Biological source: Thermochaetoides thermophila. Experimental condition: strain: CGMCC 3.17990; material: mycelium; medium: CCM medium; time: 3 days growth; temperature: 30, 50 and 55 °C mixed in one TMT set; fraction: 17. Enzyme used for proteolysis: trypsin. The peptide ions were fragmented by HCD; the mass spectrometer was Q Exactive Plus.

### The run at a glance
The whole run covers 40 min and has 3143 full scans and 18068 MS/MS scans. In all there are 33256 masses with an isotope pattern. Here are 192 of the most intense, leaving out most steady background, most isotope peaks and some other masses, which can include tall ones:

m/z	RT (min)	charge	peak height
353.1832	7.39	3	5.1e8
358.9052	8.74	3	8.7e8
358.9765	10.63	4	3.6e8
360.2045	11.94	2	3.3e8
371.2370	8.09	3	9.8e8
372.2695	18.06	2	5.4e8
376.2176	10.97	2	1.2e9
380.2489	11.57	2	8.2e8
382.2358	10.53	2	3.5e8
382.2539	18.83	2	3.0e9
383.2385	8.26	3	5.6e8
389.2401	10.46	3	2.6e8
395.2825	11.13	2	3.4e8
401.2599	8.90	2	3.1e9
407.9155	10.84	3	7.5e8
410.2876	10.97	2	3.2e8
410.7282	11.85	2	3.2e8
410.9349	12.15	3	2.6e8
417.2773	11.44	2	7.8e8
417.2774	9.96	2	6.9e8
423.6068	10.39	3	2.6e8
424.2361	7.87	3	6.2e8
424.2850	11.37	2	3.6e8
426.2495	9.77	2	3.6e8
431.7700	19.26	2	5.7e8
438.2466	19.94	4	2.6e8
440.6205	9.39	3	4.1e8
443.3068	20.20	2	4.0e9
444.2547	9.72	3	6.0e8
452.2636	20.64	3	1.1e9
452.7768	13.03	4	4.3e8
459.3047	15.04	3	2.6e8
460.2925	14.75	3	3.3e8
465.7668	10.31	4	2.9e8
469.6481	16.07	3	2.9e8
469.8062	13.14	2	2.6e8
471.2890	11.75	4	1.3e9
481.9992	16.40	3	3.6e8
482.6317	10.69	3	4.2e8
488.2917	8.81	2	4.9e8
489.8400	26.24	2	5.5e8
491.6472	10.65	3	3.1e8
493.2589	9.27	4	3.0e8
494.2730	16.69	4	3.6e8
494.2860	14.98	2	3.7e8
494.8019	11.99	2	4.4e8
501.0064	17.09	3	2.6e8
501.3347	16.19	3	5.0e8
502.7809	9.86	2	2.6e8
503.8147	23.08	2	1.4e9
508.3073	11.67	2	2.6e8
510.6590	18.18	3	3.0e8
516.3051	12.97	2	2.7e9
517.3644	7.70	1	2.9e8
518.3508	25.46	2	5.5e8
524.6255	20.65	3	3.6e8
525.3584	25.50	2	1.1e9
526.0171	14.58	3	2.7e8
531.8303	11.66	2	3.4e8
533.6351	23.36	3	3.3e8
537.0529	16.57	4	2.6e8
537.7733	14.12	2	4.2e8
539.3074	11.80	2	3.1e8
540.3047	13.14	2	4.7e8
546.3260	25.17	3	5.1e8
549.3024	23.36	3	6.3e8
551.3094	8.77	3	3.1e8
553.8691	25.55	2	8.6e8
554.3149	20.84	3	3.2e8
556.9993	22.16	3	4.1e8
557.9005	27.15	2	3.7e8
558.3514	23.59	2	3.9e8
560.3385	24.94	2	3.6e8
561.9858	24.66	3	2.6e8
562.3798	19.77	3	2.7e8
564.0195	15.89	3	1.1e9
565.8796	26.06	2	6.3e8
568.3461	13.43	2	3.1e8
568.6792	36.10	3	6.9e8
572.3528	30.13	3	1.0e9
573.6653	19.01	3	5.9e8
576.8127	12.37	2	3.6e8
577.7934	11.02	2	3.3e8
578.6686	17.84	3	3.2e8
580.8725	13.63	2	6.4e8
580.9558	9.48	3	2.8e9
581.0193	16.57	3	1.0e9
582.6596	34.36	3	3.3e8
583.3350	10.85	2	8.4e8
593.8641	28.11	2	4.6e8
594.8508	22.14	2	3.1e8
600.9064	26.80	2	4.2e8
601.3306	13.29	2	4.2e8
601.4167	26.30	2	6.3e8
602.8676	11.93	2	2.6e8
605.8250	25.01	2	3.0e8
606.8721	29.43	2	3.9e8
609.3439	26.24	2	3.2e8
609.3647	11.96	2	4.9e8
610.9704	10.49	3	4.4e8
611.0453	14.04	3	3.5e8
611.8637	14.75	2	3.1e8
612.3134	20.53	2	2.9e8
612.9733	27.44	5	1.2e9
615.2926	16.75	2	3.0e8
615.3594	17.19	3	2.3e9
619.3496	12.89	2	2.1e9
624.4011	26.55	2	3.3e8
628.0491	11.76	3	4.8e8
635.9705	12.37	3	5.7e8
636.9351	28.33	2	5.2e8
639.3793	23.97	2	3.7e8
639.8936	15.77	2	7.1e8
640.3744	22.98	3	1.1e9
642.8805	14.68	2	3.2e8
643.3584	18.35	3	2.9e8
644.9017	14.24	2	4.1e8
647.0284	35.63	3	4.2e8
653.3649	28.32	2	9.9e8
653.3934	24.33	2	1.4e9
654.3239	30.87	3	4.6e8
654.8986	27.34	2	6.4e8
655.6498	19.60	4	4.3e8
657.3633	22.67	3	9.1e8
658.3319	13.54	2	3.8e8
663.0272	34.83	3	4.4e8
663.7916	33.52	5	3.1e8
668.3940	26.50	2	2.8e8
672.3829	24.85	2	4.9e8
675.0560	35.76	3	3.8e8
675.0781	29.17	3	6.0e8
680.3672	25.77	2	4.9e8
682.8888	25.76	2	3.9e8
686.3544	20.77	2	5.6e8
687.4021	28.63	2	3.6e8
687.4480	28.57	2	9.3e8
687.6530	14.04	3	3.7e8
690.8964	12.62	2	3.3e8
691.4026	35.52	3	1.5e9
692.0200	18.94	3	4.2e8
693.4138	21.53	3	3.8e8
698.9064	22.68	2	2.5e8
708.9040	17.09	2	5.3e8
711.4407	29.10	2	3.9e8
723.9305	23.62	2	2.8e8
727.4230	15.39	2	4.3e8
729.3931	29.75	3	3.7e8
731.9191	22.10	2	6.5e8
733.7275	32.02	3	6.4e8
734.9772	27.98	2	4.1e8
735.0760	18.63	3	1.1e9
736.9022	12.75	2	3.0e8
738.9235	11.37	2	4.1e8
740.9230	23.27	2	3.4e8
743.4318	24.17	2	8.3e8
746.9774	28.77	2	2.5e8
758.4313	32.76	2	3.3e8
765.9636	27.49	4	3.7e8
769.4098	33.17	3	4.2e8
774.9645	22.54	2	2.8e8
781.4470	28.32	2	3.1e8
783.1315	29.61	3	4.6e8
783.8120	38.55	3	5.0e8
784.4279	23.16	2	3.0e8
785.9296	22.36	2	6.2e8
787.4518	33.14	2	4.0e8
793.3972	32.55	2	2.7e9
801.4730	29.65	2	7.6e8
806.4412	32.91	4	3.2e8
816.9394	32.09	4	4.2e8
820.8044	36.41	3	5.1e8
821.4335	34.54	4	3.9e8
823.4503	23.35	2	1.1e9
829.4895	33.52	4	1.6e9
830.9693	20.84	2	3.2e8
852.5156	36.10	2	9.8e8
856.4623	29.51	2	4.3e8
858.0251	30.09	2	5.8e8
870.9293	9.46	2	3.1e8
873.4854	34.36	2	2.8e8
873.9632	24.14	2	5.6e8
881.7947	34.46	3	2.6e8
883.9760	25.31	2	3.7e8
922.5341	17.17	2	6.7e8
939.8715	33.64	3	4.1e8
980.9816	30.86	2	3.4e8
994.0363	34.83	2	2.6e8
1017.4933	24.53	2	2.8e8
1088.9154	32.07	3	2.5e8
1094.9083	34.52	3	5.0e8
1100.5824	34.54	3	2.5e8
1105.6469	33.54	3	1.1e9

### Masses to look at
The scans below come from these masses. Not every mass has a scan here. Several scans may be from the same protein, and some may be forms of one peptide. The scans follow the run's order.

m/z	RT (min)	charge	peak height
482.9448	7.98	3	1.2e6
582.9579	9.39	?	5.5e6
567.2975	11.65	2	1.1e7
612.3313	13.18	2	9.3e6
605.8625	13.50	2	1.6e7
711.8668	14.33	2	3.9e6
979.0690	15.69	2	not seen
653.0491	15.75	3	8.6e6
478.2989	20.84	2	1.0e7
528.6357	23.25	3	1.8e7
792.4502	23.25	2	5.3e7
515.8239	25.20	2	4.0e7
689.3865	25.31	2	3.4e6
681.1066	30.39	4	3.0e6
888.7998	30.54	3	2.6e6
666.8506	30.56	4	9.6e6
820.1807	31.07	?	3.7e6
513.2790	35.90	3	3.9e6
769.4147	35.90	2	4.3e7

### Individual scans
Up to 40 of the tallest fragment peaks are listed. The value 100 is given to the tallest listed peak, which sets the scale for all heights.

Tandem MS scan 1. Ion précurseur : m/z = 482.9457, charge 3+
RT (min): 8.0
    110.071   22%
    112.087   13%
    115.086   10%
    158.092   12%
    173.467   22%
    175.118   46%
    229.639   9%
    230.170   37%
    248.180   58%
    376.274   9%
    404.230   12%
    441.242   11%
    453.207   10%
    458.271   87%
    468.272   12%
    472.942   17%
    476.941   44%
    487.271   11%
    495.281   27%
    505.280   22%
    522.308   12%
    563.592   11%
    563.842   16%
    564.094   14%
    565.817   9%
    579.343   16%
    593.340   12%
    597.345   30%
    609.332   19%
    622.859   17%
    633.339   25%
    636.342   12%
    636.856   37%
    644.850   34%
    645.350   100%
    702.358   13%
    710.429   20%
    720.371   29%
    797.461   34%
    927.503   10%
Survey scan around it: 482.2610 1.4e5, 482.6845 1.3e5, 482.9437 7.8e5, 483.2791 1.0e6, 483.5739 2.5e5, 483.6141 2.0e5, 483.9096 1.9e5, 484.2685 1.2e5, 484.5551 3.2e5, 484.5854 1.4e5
Peak assignments: 175.12 = y1+; 458.27 = y4+; 229.64 = y4++; 565.82 = y10++; 404.23 = b2+; 505.28 = b3+; 633.34 = b4+; 720.37 = b5+; 495.28 = b7++; 593.34 = b9++; 636.86 = b10++; 158.09 = y1-NH3+; 441.24 = y4-NH3+; 597.35 = y5-NH3+; 710.43 = y6-NH3+; 797.46 = y7-NH3+; 487.27 = b3-H2O+; 702.36 = b5-H2O+; 476.94 = p-H2O+++; 112.09 = imm R-NH3; 230.17 = whole tag
Top candidate: [TMT6plex]-SSTQSLRPVSR - very strong, 99%
Source protein: Protein kinase domain-containing protein (CTHT_0068340, G0SH16, Chaetomium thermophilum)

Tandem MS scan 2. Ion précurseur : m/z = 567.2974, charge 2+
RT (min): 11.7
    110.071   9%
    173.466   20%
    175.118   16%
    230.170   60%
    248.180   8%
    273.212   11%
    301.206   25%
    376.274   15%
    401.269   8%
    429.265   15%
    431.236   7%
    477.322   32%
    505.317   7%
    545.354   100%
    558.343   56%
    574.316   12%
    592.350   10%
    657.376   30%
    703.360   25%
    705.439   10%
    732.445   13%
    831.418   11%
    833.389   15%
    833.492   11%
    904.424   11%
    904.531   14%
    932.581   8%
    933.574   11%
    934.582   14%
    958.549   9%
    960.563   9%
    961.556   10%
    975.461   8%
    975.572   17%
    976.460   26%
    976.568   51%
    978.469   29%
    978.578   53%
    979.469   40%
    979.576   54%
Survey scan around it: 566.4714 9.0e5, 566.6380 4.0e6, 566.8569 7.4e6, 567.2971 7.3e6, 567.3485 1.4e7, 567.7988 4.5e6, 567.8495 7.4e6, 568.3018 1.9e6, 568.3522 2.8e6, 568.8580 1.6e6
Peak assignments: 175.12 = y1+; 431.24 = y3+; 833.39 = y6+; 301.21 = b1+; 574.32 = b3+; 703.36 = b4+; 831.42 = b5+; 273.21 = a1+; 230.17 = whole tag
Top candidate: [TMT6plex]-AWSEQQR - strong, 90%
Source protein: C2H2-type domain-containing protein (CTHT_0031440, G0S4L6, Chaetomium thermophilum)

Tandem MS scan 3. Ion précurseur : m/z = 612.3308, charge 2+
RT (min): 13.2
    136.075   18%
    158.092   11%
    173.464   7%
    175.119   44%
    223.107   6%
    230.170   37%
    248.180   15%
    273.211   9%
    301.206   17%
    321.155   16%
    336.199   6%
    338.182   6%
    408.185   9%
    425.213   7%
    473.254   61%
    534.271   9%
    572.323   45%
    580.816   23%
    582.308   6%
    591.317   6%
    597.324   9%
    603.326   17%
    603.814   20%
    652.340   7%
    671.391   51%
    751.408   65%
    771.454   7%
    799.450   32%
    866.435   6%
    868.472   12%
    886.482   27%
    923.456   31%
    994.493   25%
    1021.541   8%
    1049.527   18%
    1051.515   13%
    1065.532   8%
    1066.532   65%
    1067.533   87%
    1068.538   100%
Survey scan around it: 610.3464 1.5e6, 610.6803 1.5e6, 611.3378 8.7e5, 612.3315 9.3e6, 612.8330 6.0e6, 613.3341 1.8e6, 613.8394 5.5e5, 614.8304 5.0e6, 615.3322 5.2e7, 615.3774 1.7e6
Peak assignments: 175.12 = y1+; 338.18 = y2+; 425.21 = y3+; 652.34 = y5+; 751.41 = y6+; 866.44 = y7+; 923.46 = y8+; 301.21 = b1+; 473.25 = b3+; 572.32 = b4+; 671.39 = b5+; 799.45 = b6+; 886.48 = b7+; 158.09 = y1-NH3+; 321.16 = y2-NH3+; 408.19 = y3-NH3+; 868.47 = b7-H2O+; 273.21 = a1+; 771.45 = a6+; 603.33 = p-H2O++; 603.81 = p-NH3++; 136.08 = imm Y; 230.17 = whole tag
Top candidate: [TMT6plex]-AGDVVQSYR - very strong, 99%
Source protein: Large ribosomal subunit protein uL2m (CTHT_0009980, G0S0G9, Chaetomium thermophilum)

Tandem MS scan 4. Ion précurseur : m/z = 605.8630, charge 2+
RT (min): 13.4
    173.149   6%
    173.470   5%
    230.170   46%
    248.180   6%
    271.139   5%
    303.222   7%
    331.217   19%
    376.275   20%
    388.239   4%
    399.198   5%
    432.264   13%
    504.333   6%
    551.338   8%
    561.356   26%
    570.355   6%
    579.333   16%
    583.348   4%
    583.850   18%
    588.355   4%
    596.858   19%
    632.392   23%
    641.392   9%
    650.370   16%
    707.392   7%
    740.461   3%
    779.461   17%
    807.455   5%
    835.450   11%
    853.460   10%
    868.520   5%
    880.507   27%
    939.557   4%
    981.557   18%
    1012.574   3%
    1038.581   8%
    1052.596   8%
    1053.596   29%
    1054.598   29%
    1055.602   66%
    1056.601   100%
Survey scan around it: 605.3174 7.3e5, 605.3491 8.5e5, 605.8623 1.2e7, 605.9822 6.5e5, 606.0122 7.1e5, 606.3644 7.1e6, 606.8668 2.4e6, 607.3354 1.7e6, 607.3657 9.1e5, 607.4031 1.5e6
Peak assignments: 376.28 = y1+; 504.33 = y2+; 561.36 = y3+; 632.39 = y4+; 779.46 = y5+; 880.51 = y6+; 331.22 = b1+; 432.26 = b2+; 579.33 = b3+; 650.37 = b4+; 707.39 = b5+; 835.45 = b6+; 303.22 = a1+; 551.34 = a3+; 807.46 = a6+; 596.86 = p-H2O++; 230.17 = whole tag
Top candidate: [TMT6plex]-TTFAGQK[TMT6plex] - very strong, 99%
Source protein: Beta-mannosidase B (CTHT_0073870, G0SHY9, Chaetomium thermophilum)

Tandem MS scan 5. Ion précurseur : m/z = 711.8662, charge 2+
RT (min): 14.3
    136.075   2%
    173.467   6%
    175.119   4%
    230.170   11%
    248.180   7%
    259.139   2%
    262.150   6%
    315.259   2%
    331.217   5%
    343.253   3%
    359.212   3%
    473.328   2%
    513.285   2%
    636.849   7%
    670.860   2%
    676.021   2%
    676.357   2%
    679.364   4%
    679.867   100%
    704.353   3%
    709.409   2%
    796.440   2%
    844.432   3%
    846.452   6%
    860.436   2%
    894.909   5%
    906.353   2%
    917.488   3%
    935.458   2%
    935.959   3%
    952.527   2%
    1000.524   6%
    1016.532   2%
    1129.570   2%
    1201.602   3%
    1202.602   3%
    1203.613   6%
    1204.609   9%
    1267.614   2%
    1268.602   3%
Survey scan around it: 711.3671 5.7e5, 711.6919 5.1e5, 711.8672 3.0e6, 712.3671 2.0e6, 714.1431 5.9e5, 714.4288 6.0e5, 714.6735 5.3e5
Peak assignments: 175.12 = y1+; 846.45 = y8+; 917.49 = y9+; 359.21 = b1+; 860.44 = b6+; 1016.53 = b8+; 259.14 = y2-NH3+; 1000.52 = y10-CH4SO+; 513.29 = b3-CH4SO+; 709.41 = b5-CH4SO+; 796.44 = b6-CH4SO+; 952.53 = b8-CH4SO+; 1129.57 = b9-H2O+; 331.22 = a1+; 679.87 = p-CH4SO++; 230.17 = whole tag
Top candidate: [TMT6plex]-EM[Oxidation]APVSVGMTR - strong, 90%
Source protein: Beta-mannosidase B (CTHT_0073870, G0SHY9, Chaetomium thermophilum)

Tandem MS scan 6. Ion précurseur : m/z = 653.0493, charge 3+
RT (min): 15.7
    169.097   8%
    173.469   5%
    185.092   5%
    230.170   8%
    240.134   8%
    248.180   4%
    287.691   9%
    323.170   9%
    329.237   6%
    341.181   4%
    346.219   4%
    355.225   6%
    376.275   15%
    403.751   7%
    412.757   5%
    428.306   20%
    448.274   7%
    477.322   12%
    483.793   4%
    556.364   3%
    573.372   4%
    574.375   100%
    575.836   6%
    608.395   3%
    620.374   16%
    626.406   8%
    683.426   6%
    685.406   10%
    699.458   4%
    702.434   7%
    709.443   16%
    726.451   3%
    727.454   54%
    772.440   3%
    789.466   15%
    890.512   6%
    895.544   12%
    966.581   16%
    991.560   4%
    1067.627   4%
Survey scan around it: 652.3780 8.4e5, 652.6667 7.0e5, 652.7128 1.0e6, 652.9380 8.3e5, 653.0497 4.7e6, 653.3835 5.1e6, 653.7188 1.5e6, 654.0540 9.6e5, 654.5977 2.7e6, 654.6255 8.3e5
Peak assignments: 376.28 = y1+; 477.32 = y2+; 574.38 = y3+; 287.69 = y3++; 702.43 = y4+; 789.47 = y5+; 890.51 = y6+; 991.56 = y7+; 329.24 = b1+; 428.31 = b2+; 626.41 = b4+; 727.45 = b5+; 895.54 = b7+; 966.58 = b8+; 1067.63 = b9+; 556.36 = y3-H2O+; 685.41 = y4-NH3+; 772.44 = y5-NH3+; 608.40 = b4-H2O+; 709.44 = b5-H2O+; 699.46 = a5+; 169.10 = internal PA; 240.13 = internal PAA; 341.18 = internal TPAA; 230.17 = whole tag
Top candidate: [TMT6plex]-VVPTTPAATTSQPTK[TMT6plex] - very strong, 99%
Source protein: Peroxin 22-like protein (CTHT_0007180, G0RYM1, Chaetomium thermophilum)

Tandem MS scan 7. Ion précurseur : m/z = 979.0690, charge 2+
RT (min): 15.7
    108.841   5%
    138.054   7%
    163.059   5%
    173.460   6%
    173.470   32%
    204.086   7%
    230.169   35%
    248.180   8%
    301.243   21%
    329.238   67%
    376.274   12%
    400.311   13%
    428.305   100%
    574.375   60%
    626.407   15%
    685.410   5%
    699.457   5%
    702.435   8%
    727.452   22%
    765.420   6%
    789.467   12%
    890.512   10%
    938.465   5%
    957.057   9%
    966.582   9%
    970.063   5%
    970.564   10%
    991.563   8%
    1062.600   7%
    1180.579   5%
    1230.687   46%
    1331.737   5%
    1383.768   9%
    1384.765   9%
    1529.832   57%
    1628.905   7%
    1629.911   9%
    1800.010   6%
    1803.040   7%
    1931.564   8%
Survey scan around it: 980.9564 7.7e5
Same neutral mass as scan 6, at another charge and at about the same time. Recurring here: that scan's b5+, b8+, y1+, y3+, y4+, y5+, y6+ and y7+.
Peak assignments: 376.27 = y1+; 574.38 = y3+; 702.44 = y4+; 789.47 = y5+; 890.51 = y6+; 991.56 = y7+; 1062.60 = y8+; 1230.69 = y10+; 1331.74 = y11+; 1529.83 = y13+; 765.42 = y13++; 1628.91 = y14+; 329.24 = b1+; 428.31 = b2+; 626.41 = b4+; 727.45 = b5+; 966.58 = b8+; 1383.77 = b12+; 685.41 = y4-NH3+; 301.24 = a1+; 400.31 = a2+; 699.46 = a5+; 970.06 = p-H2O++; 970.56 = p-NH3++; 230.17 = whole tag; 1384.77 = b12+ M+1; 1629.91 = y14+ M+1
Top candidate: [TMT6plex]-VVPTTPAATTSQPTK[TMT6plex] - very strong, 99%
Source protein: Peroxin 22-like protein (CTHT_0007180, G0RYM1, Chaetomium thermophilum)

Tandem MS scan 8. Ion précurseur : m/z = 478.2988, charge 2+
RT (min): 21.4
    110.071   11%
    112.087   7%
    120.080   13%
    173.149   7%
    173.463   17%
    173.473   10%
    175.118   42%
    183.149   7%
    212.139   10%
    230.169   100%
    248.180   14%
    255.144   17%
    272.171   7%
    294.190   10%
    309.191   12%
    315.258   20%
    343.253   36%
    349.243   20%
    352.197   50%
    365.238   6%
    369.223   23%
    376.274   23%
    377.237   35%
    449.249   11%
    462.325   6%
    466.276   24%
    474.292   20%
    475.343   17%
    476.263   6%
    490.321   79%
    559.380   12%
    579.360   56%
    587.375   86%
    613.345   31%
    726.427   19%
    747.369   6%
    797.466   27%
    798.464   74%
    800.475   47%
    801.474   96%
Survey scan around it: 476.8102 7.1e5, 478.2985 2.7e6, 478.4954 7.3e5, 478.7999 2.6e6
Peak assignments: no assignments
Top candidate: unidentified

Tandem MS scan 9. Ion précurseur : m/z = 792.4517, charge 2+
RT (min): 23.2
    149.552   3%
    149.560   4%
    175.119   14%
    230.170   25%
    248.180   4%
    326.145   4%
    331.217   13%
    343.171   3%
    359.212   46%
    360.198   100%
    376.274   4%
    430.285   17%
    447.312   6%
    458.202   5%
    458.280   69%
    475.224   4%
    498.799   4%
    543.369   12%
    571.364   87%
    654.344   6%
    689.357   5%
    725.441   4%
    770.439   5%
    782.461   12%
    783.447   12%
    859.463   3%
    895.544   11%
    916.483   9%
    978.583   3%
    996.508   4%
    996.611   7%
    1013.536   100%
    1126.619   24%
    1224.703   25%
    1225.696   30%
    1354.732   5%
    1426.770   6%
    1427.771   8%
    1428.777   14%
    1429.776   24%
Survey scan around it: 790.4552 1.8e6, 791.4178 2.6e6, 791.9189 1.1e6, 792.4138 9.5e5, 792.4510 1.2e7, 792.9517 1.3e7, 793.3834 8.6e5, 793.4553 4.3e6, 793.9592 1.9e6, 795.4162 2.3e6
Peak assignments: 175.12 = y1+; 360.20 = y3+; 475.22 = y4+; 689.36 = y6+; 859.46 = y8+; 916.48 = y9+; 1013.54 = y10+; 1126.62 = y11+; 1225.70 = y12+; 359.21 = b1+; 458.28 = b2+; 571.36 = b3+; 725.44 = b5+; 782.46 = b6+; 895.54 = b7+; 1224.70 = b10+; 343.17 = y3-NH3+; 458.20 = y4-NH3+; 996.51 = y10-NH3+; 978.58 = b8-H2O+; 331.22 = a1+; 430.29 = a2+; 543.37 = a3+; 783.45 = p-H2O++; 230.17 = whole tag
Top candidate: [TMT6plex]-EVLPGGITIDGQR - very strong, 99%
Source protein: Uncharacterized protein (CTHT_0020030, G0S382, Chaetomium thermophilum)

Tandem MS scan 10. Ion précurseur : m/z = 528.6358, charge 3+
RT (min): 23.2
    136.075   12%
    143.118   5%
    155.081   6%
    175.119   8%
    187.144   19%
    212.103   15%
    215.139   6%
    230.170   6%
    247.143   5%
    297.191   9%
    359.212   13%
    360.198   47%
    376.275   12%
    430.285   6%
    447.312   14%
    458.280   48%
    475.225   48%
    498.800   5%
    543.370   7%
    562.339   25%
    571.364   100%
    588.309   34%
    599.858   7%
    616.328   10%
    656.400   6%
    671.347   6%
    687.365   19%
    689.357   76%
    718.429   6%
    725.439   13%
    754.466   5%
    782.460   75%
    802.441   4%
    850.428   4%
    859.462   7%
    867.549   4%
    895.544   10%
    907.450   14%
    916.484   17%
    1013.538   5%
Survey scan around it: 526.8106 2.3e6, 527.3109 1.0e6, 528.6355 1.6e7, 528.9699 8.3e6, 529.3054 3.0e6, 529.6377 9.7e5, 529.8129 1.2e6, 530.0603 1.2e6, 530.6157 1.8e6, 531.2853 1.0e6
The same neutral mass as scan 9, in a different charge state and at about the same time. Recurring here: that scan's b7+, y1+, y3+, y4+, y6+, y8+, y9+ and y10+.
Peak assignments: 175.12 = y1+; 360.20 = y3+; 475.23 = y4+; 588.31 = y5+; 689.36 = y6+; 802.44 = y7+; 859.46 = y8+; 916.48 = y9+; 1013.54 = y10+; 359.21 = b1+; 458.28 = b2+; 571.36 = b3+; 725.44 = b5+; 782.46 = b6+; 895.54 = b7+; 671.35 = y6-H2O+; 430.29 = a2+; 543.37 = a3+; 754.47 = a6+; 867.55 = a7+; 155.08 = internal PG; 187.14 = internal IT-CO; 212.10 = internal PGG; 215.14 = internal IT; 230.17 = whole tag
Top candidate: [TMT6plex]-EVLPGGITIDGQR - very strong, 99%
Source protein: Uncharacterized protein (CTHT_0020030, G0S382, Chaetomium thermophilum)

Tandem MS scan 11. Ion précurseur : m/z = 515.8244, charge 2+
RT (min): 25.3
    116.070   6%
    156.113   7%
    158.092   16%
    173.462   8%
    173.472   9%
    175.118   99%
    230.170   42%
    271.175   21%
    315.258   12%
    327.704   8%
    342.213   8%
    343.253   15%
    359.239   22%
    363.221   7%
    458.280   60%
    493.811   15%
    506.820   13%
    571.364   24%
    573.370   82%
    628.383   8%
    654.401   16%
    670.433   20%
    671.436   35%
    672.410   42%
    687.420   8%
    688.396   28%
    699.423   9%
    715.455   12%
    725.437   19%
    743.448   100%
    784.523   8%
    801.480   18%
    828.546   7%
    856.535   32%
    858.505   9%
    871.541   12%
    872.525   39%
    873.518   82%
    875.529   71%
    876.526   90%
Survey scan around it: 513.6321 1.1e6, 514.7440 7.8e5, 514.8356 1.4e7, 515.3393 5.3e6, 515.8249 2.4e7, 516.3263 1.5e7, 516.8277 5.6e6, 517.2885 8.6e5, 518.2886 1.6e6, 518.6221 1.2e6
Peak assignments: 175.12 = y1+; 359.24 = y3+; 573.37 = y5+; 688.40 = y6+; 343.25 = b1+; 458.28 = b2+; 571.36 = b3+; 672.41 = b4+; 743.45 = b5+; 856.54 = b6+; 158.09 = y1-NH3+; 271.18 = y2-NH3+; 342.21 = y3-NH3+; 654.40 = b4-H2O+; 725.44 = b5-H2O+; 315.26 = a1+; 715.46 = a5+; 506.82 = p-H2O++; 230.17 = whole tag
Top candidate: [TMT6plex]-LDLTALR - very strong, 99%
Source protein: N-acetyltransferase domain-containing protein (CTHT_0063490, G0SEE8, Chaetomium thermophilum)

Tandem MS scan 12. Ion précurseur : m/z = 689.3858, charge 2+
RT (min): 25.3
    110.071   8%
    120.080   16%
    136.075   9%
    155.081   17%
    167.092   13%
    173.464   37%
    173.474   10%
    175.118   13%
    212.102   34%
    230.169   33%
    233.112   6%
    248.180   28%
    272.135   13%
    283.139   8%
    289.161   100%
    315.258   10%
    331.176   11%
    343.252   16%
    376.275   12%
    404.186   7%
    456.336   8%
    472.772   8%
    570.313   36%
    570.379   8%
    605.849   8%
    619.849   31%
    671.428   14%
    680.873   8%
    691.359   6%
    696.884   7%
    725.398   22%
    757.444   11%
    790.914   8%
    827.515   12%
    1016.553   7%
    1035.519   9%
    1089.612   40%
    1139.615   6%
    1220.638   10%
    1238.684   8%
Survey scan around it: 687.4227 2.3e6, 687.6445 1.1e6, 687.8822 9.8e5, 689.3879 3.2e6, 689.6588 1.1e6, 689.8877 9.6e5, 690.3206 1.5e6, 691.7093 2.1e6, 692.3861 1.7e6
Peak assignments: no assignments
Top candidate: no confident match

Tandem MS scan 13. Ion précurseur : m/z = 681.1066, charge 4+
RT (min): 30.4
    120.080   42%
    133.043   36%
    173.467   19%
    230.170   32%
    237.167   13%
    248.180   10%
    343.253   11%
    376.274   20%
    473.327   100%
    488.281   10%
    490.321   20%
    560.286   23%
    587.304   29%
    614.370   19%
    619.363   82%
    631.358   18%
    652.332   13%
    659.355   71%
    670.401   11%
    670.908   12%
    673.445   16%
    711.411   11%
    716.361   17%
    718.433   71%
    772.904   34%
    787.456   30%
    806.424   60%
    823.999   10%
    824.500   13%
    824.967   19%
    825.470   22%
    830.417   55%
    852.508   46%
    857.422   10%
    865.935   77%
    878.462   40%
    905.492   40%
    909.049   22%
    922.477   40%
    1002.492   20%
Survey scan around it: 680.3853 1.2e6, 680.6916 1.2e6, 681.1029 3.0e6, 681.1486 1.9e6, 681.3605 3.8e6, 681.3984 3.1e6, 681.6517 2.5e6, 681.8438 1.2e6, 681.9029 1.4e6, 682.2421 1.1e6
Peak assignments: 587.30 = y4+; 652.33 = y8++; 716.36 = y9++; 772.90 = y10++; 830.42 = y11++; 865.94 = y12++; 922.48 = y13++; 1002.49 = y14++; 343.25 = b1+; 490.32 = b2+; 619.36 = b3+; 718.43 = b4+; 878.46 = b5+; 857.42 = y12-NH3++; 120.08 = imm F; 133.04 = imm C(cam); 230.17 = whole tag
Top candidate: [TMT6plex]-IFEVC[Carbamidomethyl]LADLQK[TMT6plex]DEDH[Carbamidomethyl]AFR - moderate, 70%; else anything else - very weak, 30%
Source protein: Small ribosomal subunit protein eS1 (RPS1, G0S7T8, Chaetomium thermophilum), if the peptide is right

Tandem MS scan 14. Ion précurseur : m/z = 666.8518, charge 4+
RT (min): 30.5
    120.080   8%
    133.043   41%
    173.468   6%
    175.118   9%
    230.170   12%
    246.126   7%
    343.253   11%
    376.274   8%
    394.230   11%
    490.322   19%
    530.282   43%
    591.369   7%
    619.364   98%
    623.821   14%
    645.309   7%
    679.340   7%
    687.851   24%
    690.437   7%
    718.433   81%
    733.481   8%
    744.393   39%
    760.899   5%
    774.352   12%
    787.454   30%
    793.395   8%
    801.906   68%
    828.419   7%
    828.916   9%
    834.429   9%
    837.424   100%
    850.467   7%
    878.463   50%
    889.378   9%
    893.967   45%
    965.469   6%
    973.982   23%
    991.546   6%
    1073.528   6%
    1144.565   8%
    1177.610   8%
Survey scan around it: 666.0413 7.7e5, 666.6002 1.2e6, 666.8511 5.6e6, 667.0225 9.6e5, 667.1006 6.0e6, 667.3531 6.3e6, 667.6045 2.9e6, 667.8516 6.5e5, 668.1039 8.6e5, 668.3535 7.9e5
Peak assignments: 175.12 = y1+; 530.28 = y4+; 645.31 = y5+; 774.35 = y6+; 889.38 = y7+; 623.82 = y8++; 687.85 = y9++; 744.39 = y10++; 801.91 = y11++; 837.42 = y12++; 893.97 = y13++; 973.98 = y14++; 343.25 = b1+; 490.32 = b2+; 619.36 = b3+; 718.43 = b4+; 878.46 = b5+; 991.55 = b6+; 1177.61 = b8+; 679.34 = y9-NH3++; 793.40 = y11-NH3++; 828.42 = y12-H2O++; 828.92 = y12-NH3++; 965.47 = y14-NH3++; 591.37 = a3+; 690.44 = a4+; 850.47 = a5+; 120.08 = imm F; 133.04 = imm C(cam); 230.17 = whole tag
Top candidate: [TMT6plex]-IFEVC[Carbamidomethyl]LADLQK[TMT6plex]DEDHAFR - very strong, 99%
Source protein: Small ribosomal subunit protein eS1 (RPS1, G0S7T8, Chaetomium thermophilum)

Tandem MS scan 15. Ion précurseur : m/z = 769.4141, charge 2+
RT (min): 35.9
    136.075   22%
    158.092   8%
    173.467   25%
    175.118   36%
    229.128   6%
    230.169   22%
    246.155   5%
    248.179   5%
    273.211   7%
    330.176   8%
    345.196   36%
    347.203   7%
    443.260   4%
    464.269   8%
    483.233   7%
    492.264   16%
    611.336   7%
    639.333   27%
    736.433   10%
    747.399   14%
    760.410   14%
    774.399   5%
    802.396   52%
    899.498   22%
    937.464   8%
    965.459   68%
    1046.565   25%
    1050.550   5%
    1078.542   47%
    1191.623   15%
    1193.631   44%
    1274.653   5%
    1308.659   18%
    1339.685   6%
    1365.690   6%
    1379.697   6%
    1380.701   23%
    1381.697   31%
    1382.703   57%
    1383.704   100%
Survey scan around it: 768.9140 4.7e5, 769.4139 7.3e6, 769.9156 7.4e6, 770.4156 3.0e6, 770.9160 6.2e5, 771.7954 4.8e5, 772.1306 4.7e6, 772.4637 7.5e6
Peak assignments: 175.12 = y1+; 246.16 = y2+; 347.20 = y3+; 736.43 = y6+; 899.50 = y7+; 1046.57 = y8+; 1193.63 = y9+; 345.20 = b1+; 492.26 = b2+; 639.33 = b3+; 802.40 = b4+; 965.46 = b5+; 1078.54 = b6+; 1191.62 = b7+; 158.09 = y1-NH3+; 229.13 = y2-NH3+; 330.18 = y3-NH3+; 443.26 = y4-NH3+; 1274.65 = b8-H2O+; 464.27 = a2+; 611.34 = a3+; 774.40 = a4+; 937.46 = a5+; 1050.55 = a6+; 760.41 = p-H2O++; 136.08 = imm Y; 230.17 = whole tag
Top candidate: [TMT6plex]-DFFYYLLTAR - very strong, 99%
Source protein: Uncharacterized protein (CTHT_0020030, G0S382, Chaetomium thermophilum)

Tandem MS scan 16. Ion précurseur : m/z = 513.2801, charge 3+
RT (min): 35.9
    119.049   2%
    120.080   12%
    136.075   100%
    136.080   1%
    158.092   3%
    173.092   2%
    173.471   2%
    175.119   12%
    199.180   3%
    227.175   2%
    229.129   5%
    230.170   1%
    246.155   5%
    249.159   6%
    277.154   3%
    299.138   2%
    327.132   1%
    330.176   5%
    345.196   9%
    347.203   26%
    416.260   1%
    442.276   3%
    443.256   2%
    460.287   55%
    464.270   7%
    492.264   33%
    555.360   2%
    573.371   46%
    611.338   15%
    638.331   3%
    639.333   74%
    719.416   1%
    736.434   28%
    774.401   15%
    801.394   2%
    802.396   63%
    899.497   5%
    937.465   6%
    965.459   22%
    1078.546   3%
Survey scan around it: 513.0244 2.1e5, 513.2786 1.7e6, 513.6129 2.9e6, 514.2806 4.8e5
The same neutral mass as scan 15, at another charge and at about the same time. The peaks in common include that scan's b4+, b5+, b6+, y1+, y2+, y3+, y6+ and y7+.
Peak assignments: 175.12 = y1+; 246.16 = y2+; 347.20 = y3+; 460.29 = y4+; 573.37 = y5+; 736.43 = y6+; 899.50 = y7+; 345.20 = b1+; 492.26 = b2+; 639.33 = b3+; 802.40 = b4+; 965.46 = b5+; 1078.55 = b6+; 158.09 = y1-NH3+; 229.13 = y2-NH3+; 330.18 = y3-NH3+; 442.28 = y4-H2O+; 443.26 = y4-NH3+; 555.36 = y5-H2O+; 464.27 = a2+; 611.34 = a3+; 774.40 = a4+; 937.47 = a5+; 173.09 = internal TA; 199.18 = internal LL-CO; 227.18 = internal LL; 249.16 = internal YL-CO; 277.15 = internal YL; 299.14 = internal YY-CO; 327.13 = internal YY; 120.08 = imm F; 136.08 = imm Y; 230.17 = whole tag
Top candidate: [TMT6plex]-DFFYYLLTAR - very strong, 99%
Source protein: Uncharacterized protein (CTHT_0020030, G0S382, Chaetomium thermophilum)

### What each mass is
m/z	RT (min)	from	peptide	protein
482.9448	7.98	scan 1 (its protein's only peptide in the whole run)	[TMT6plex]-SSTQSLRPVSR	Protein kinase domain-containing protein (G0SH16) (rests on one peptide)
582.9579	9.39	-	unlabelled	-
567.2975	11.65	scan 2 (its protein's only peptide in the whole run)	[TMT6plex]-AWSEQQR	C2H2-type domain-containing protein (G0S4L6) (rests on one peptide)
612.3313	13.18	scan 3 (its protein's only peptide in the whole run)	[TMT6plex]-AGDVVQSYR	Large ribosomal subunit protein uL2m (G0S0G9) (rests on one peptide)
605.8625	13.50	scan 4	[TMT6plex]-TTFAGQK[TMT6plex]	Beta-mannosidase B (G0SHY9)
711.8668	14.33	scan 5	[TMT6plex]-EM[Oxidation]APVSVGMTR	Beta-mannosidase B (G0SHY9)
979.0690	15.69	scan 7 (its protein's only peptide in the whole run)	[TMT6plex]-VVPTTPAATTSQPTK[TMT6plex]	Peroxin 22-like protein (G0RYM1) (rests on one peptide)
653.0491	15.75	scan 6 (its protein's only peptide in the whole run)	[TMT6plex]-VVPTTPAATTSQPTK[TMT6plex]	Peroxin 22-like protein (G0RYM1) (rests on one peptide)
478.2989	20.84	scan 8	unlabelled	-
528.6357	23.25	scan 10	[TMT6plex]-EVLPGGITIDGQR	Uncharacterized protein (G0S382)
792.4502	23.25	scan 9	[TMT6plex]-EVLPGGITIDGQR	Uncharacterized protein (G0S382)
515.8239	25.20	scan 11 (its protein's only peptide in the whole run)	[TMT6plex]-LDLTALR	N-acetyltransferase domain-containing protein (G0SEE8) (rests on one peptide)
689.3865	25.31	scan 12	unlabelled	-
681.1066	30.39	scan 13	[TMT6plex]-IFEVC[Carbamidomethyl]LADLQK[TMT6plex]DEDH[Carbamidomethyl]AFR (uncertain)	RPS1, if the peptide is right
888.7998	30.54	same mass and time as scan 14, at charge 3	[TMT6plex]-IFEVC[Carbamidomethyl]LADLQK[TMT6plex]DEDHAFR	RPS1
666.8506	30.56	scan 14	[TMT6plex]-IFEVC[Carbamidomethyl]LADLQK[TMT6plex]DEDHAFR	RPS1
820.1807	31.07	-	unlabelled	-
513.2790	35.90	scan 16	[TMT6plex]-DFFYYLLTAR	Uncharacterized protein (G0S382)
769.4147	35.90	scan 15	[TMT6plex]-DFFYYLLTAR	Uncharacterized protein (G0S382)

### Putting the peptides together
- Scans 4 and 5: 2 peptides of Beta-mannosidase B (CTHT_0073870, G0SHY9, Chaetomium thermophilum). These scans cover residues 69-75 and 659-669 of its 858 residues.
- Scans 9, 10, 15 and 16: 2 peptides of Uncharacterized protein (CTHT_0020030, G0S382, Chaetomium thermophilum). These scans cover residues 273-282 and 378-390 of its 531 residues.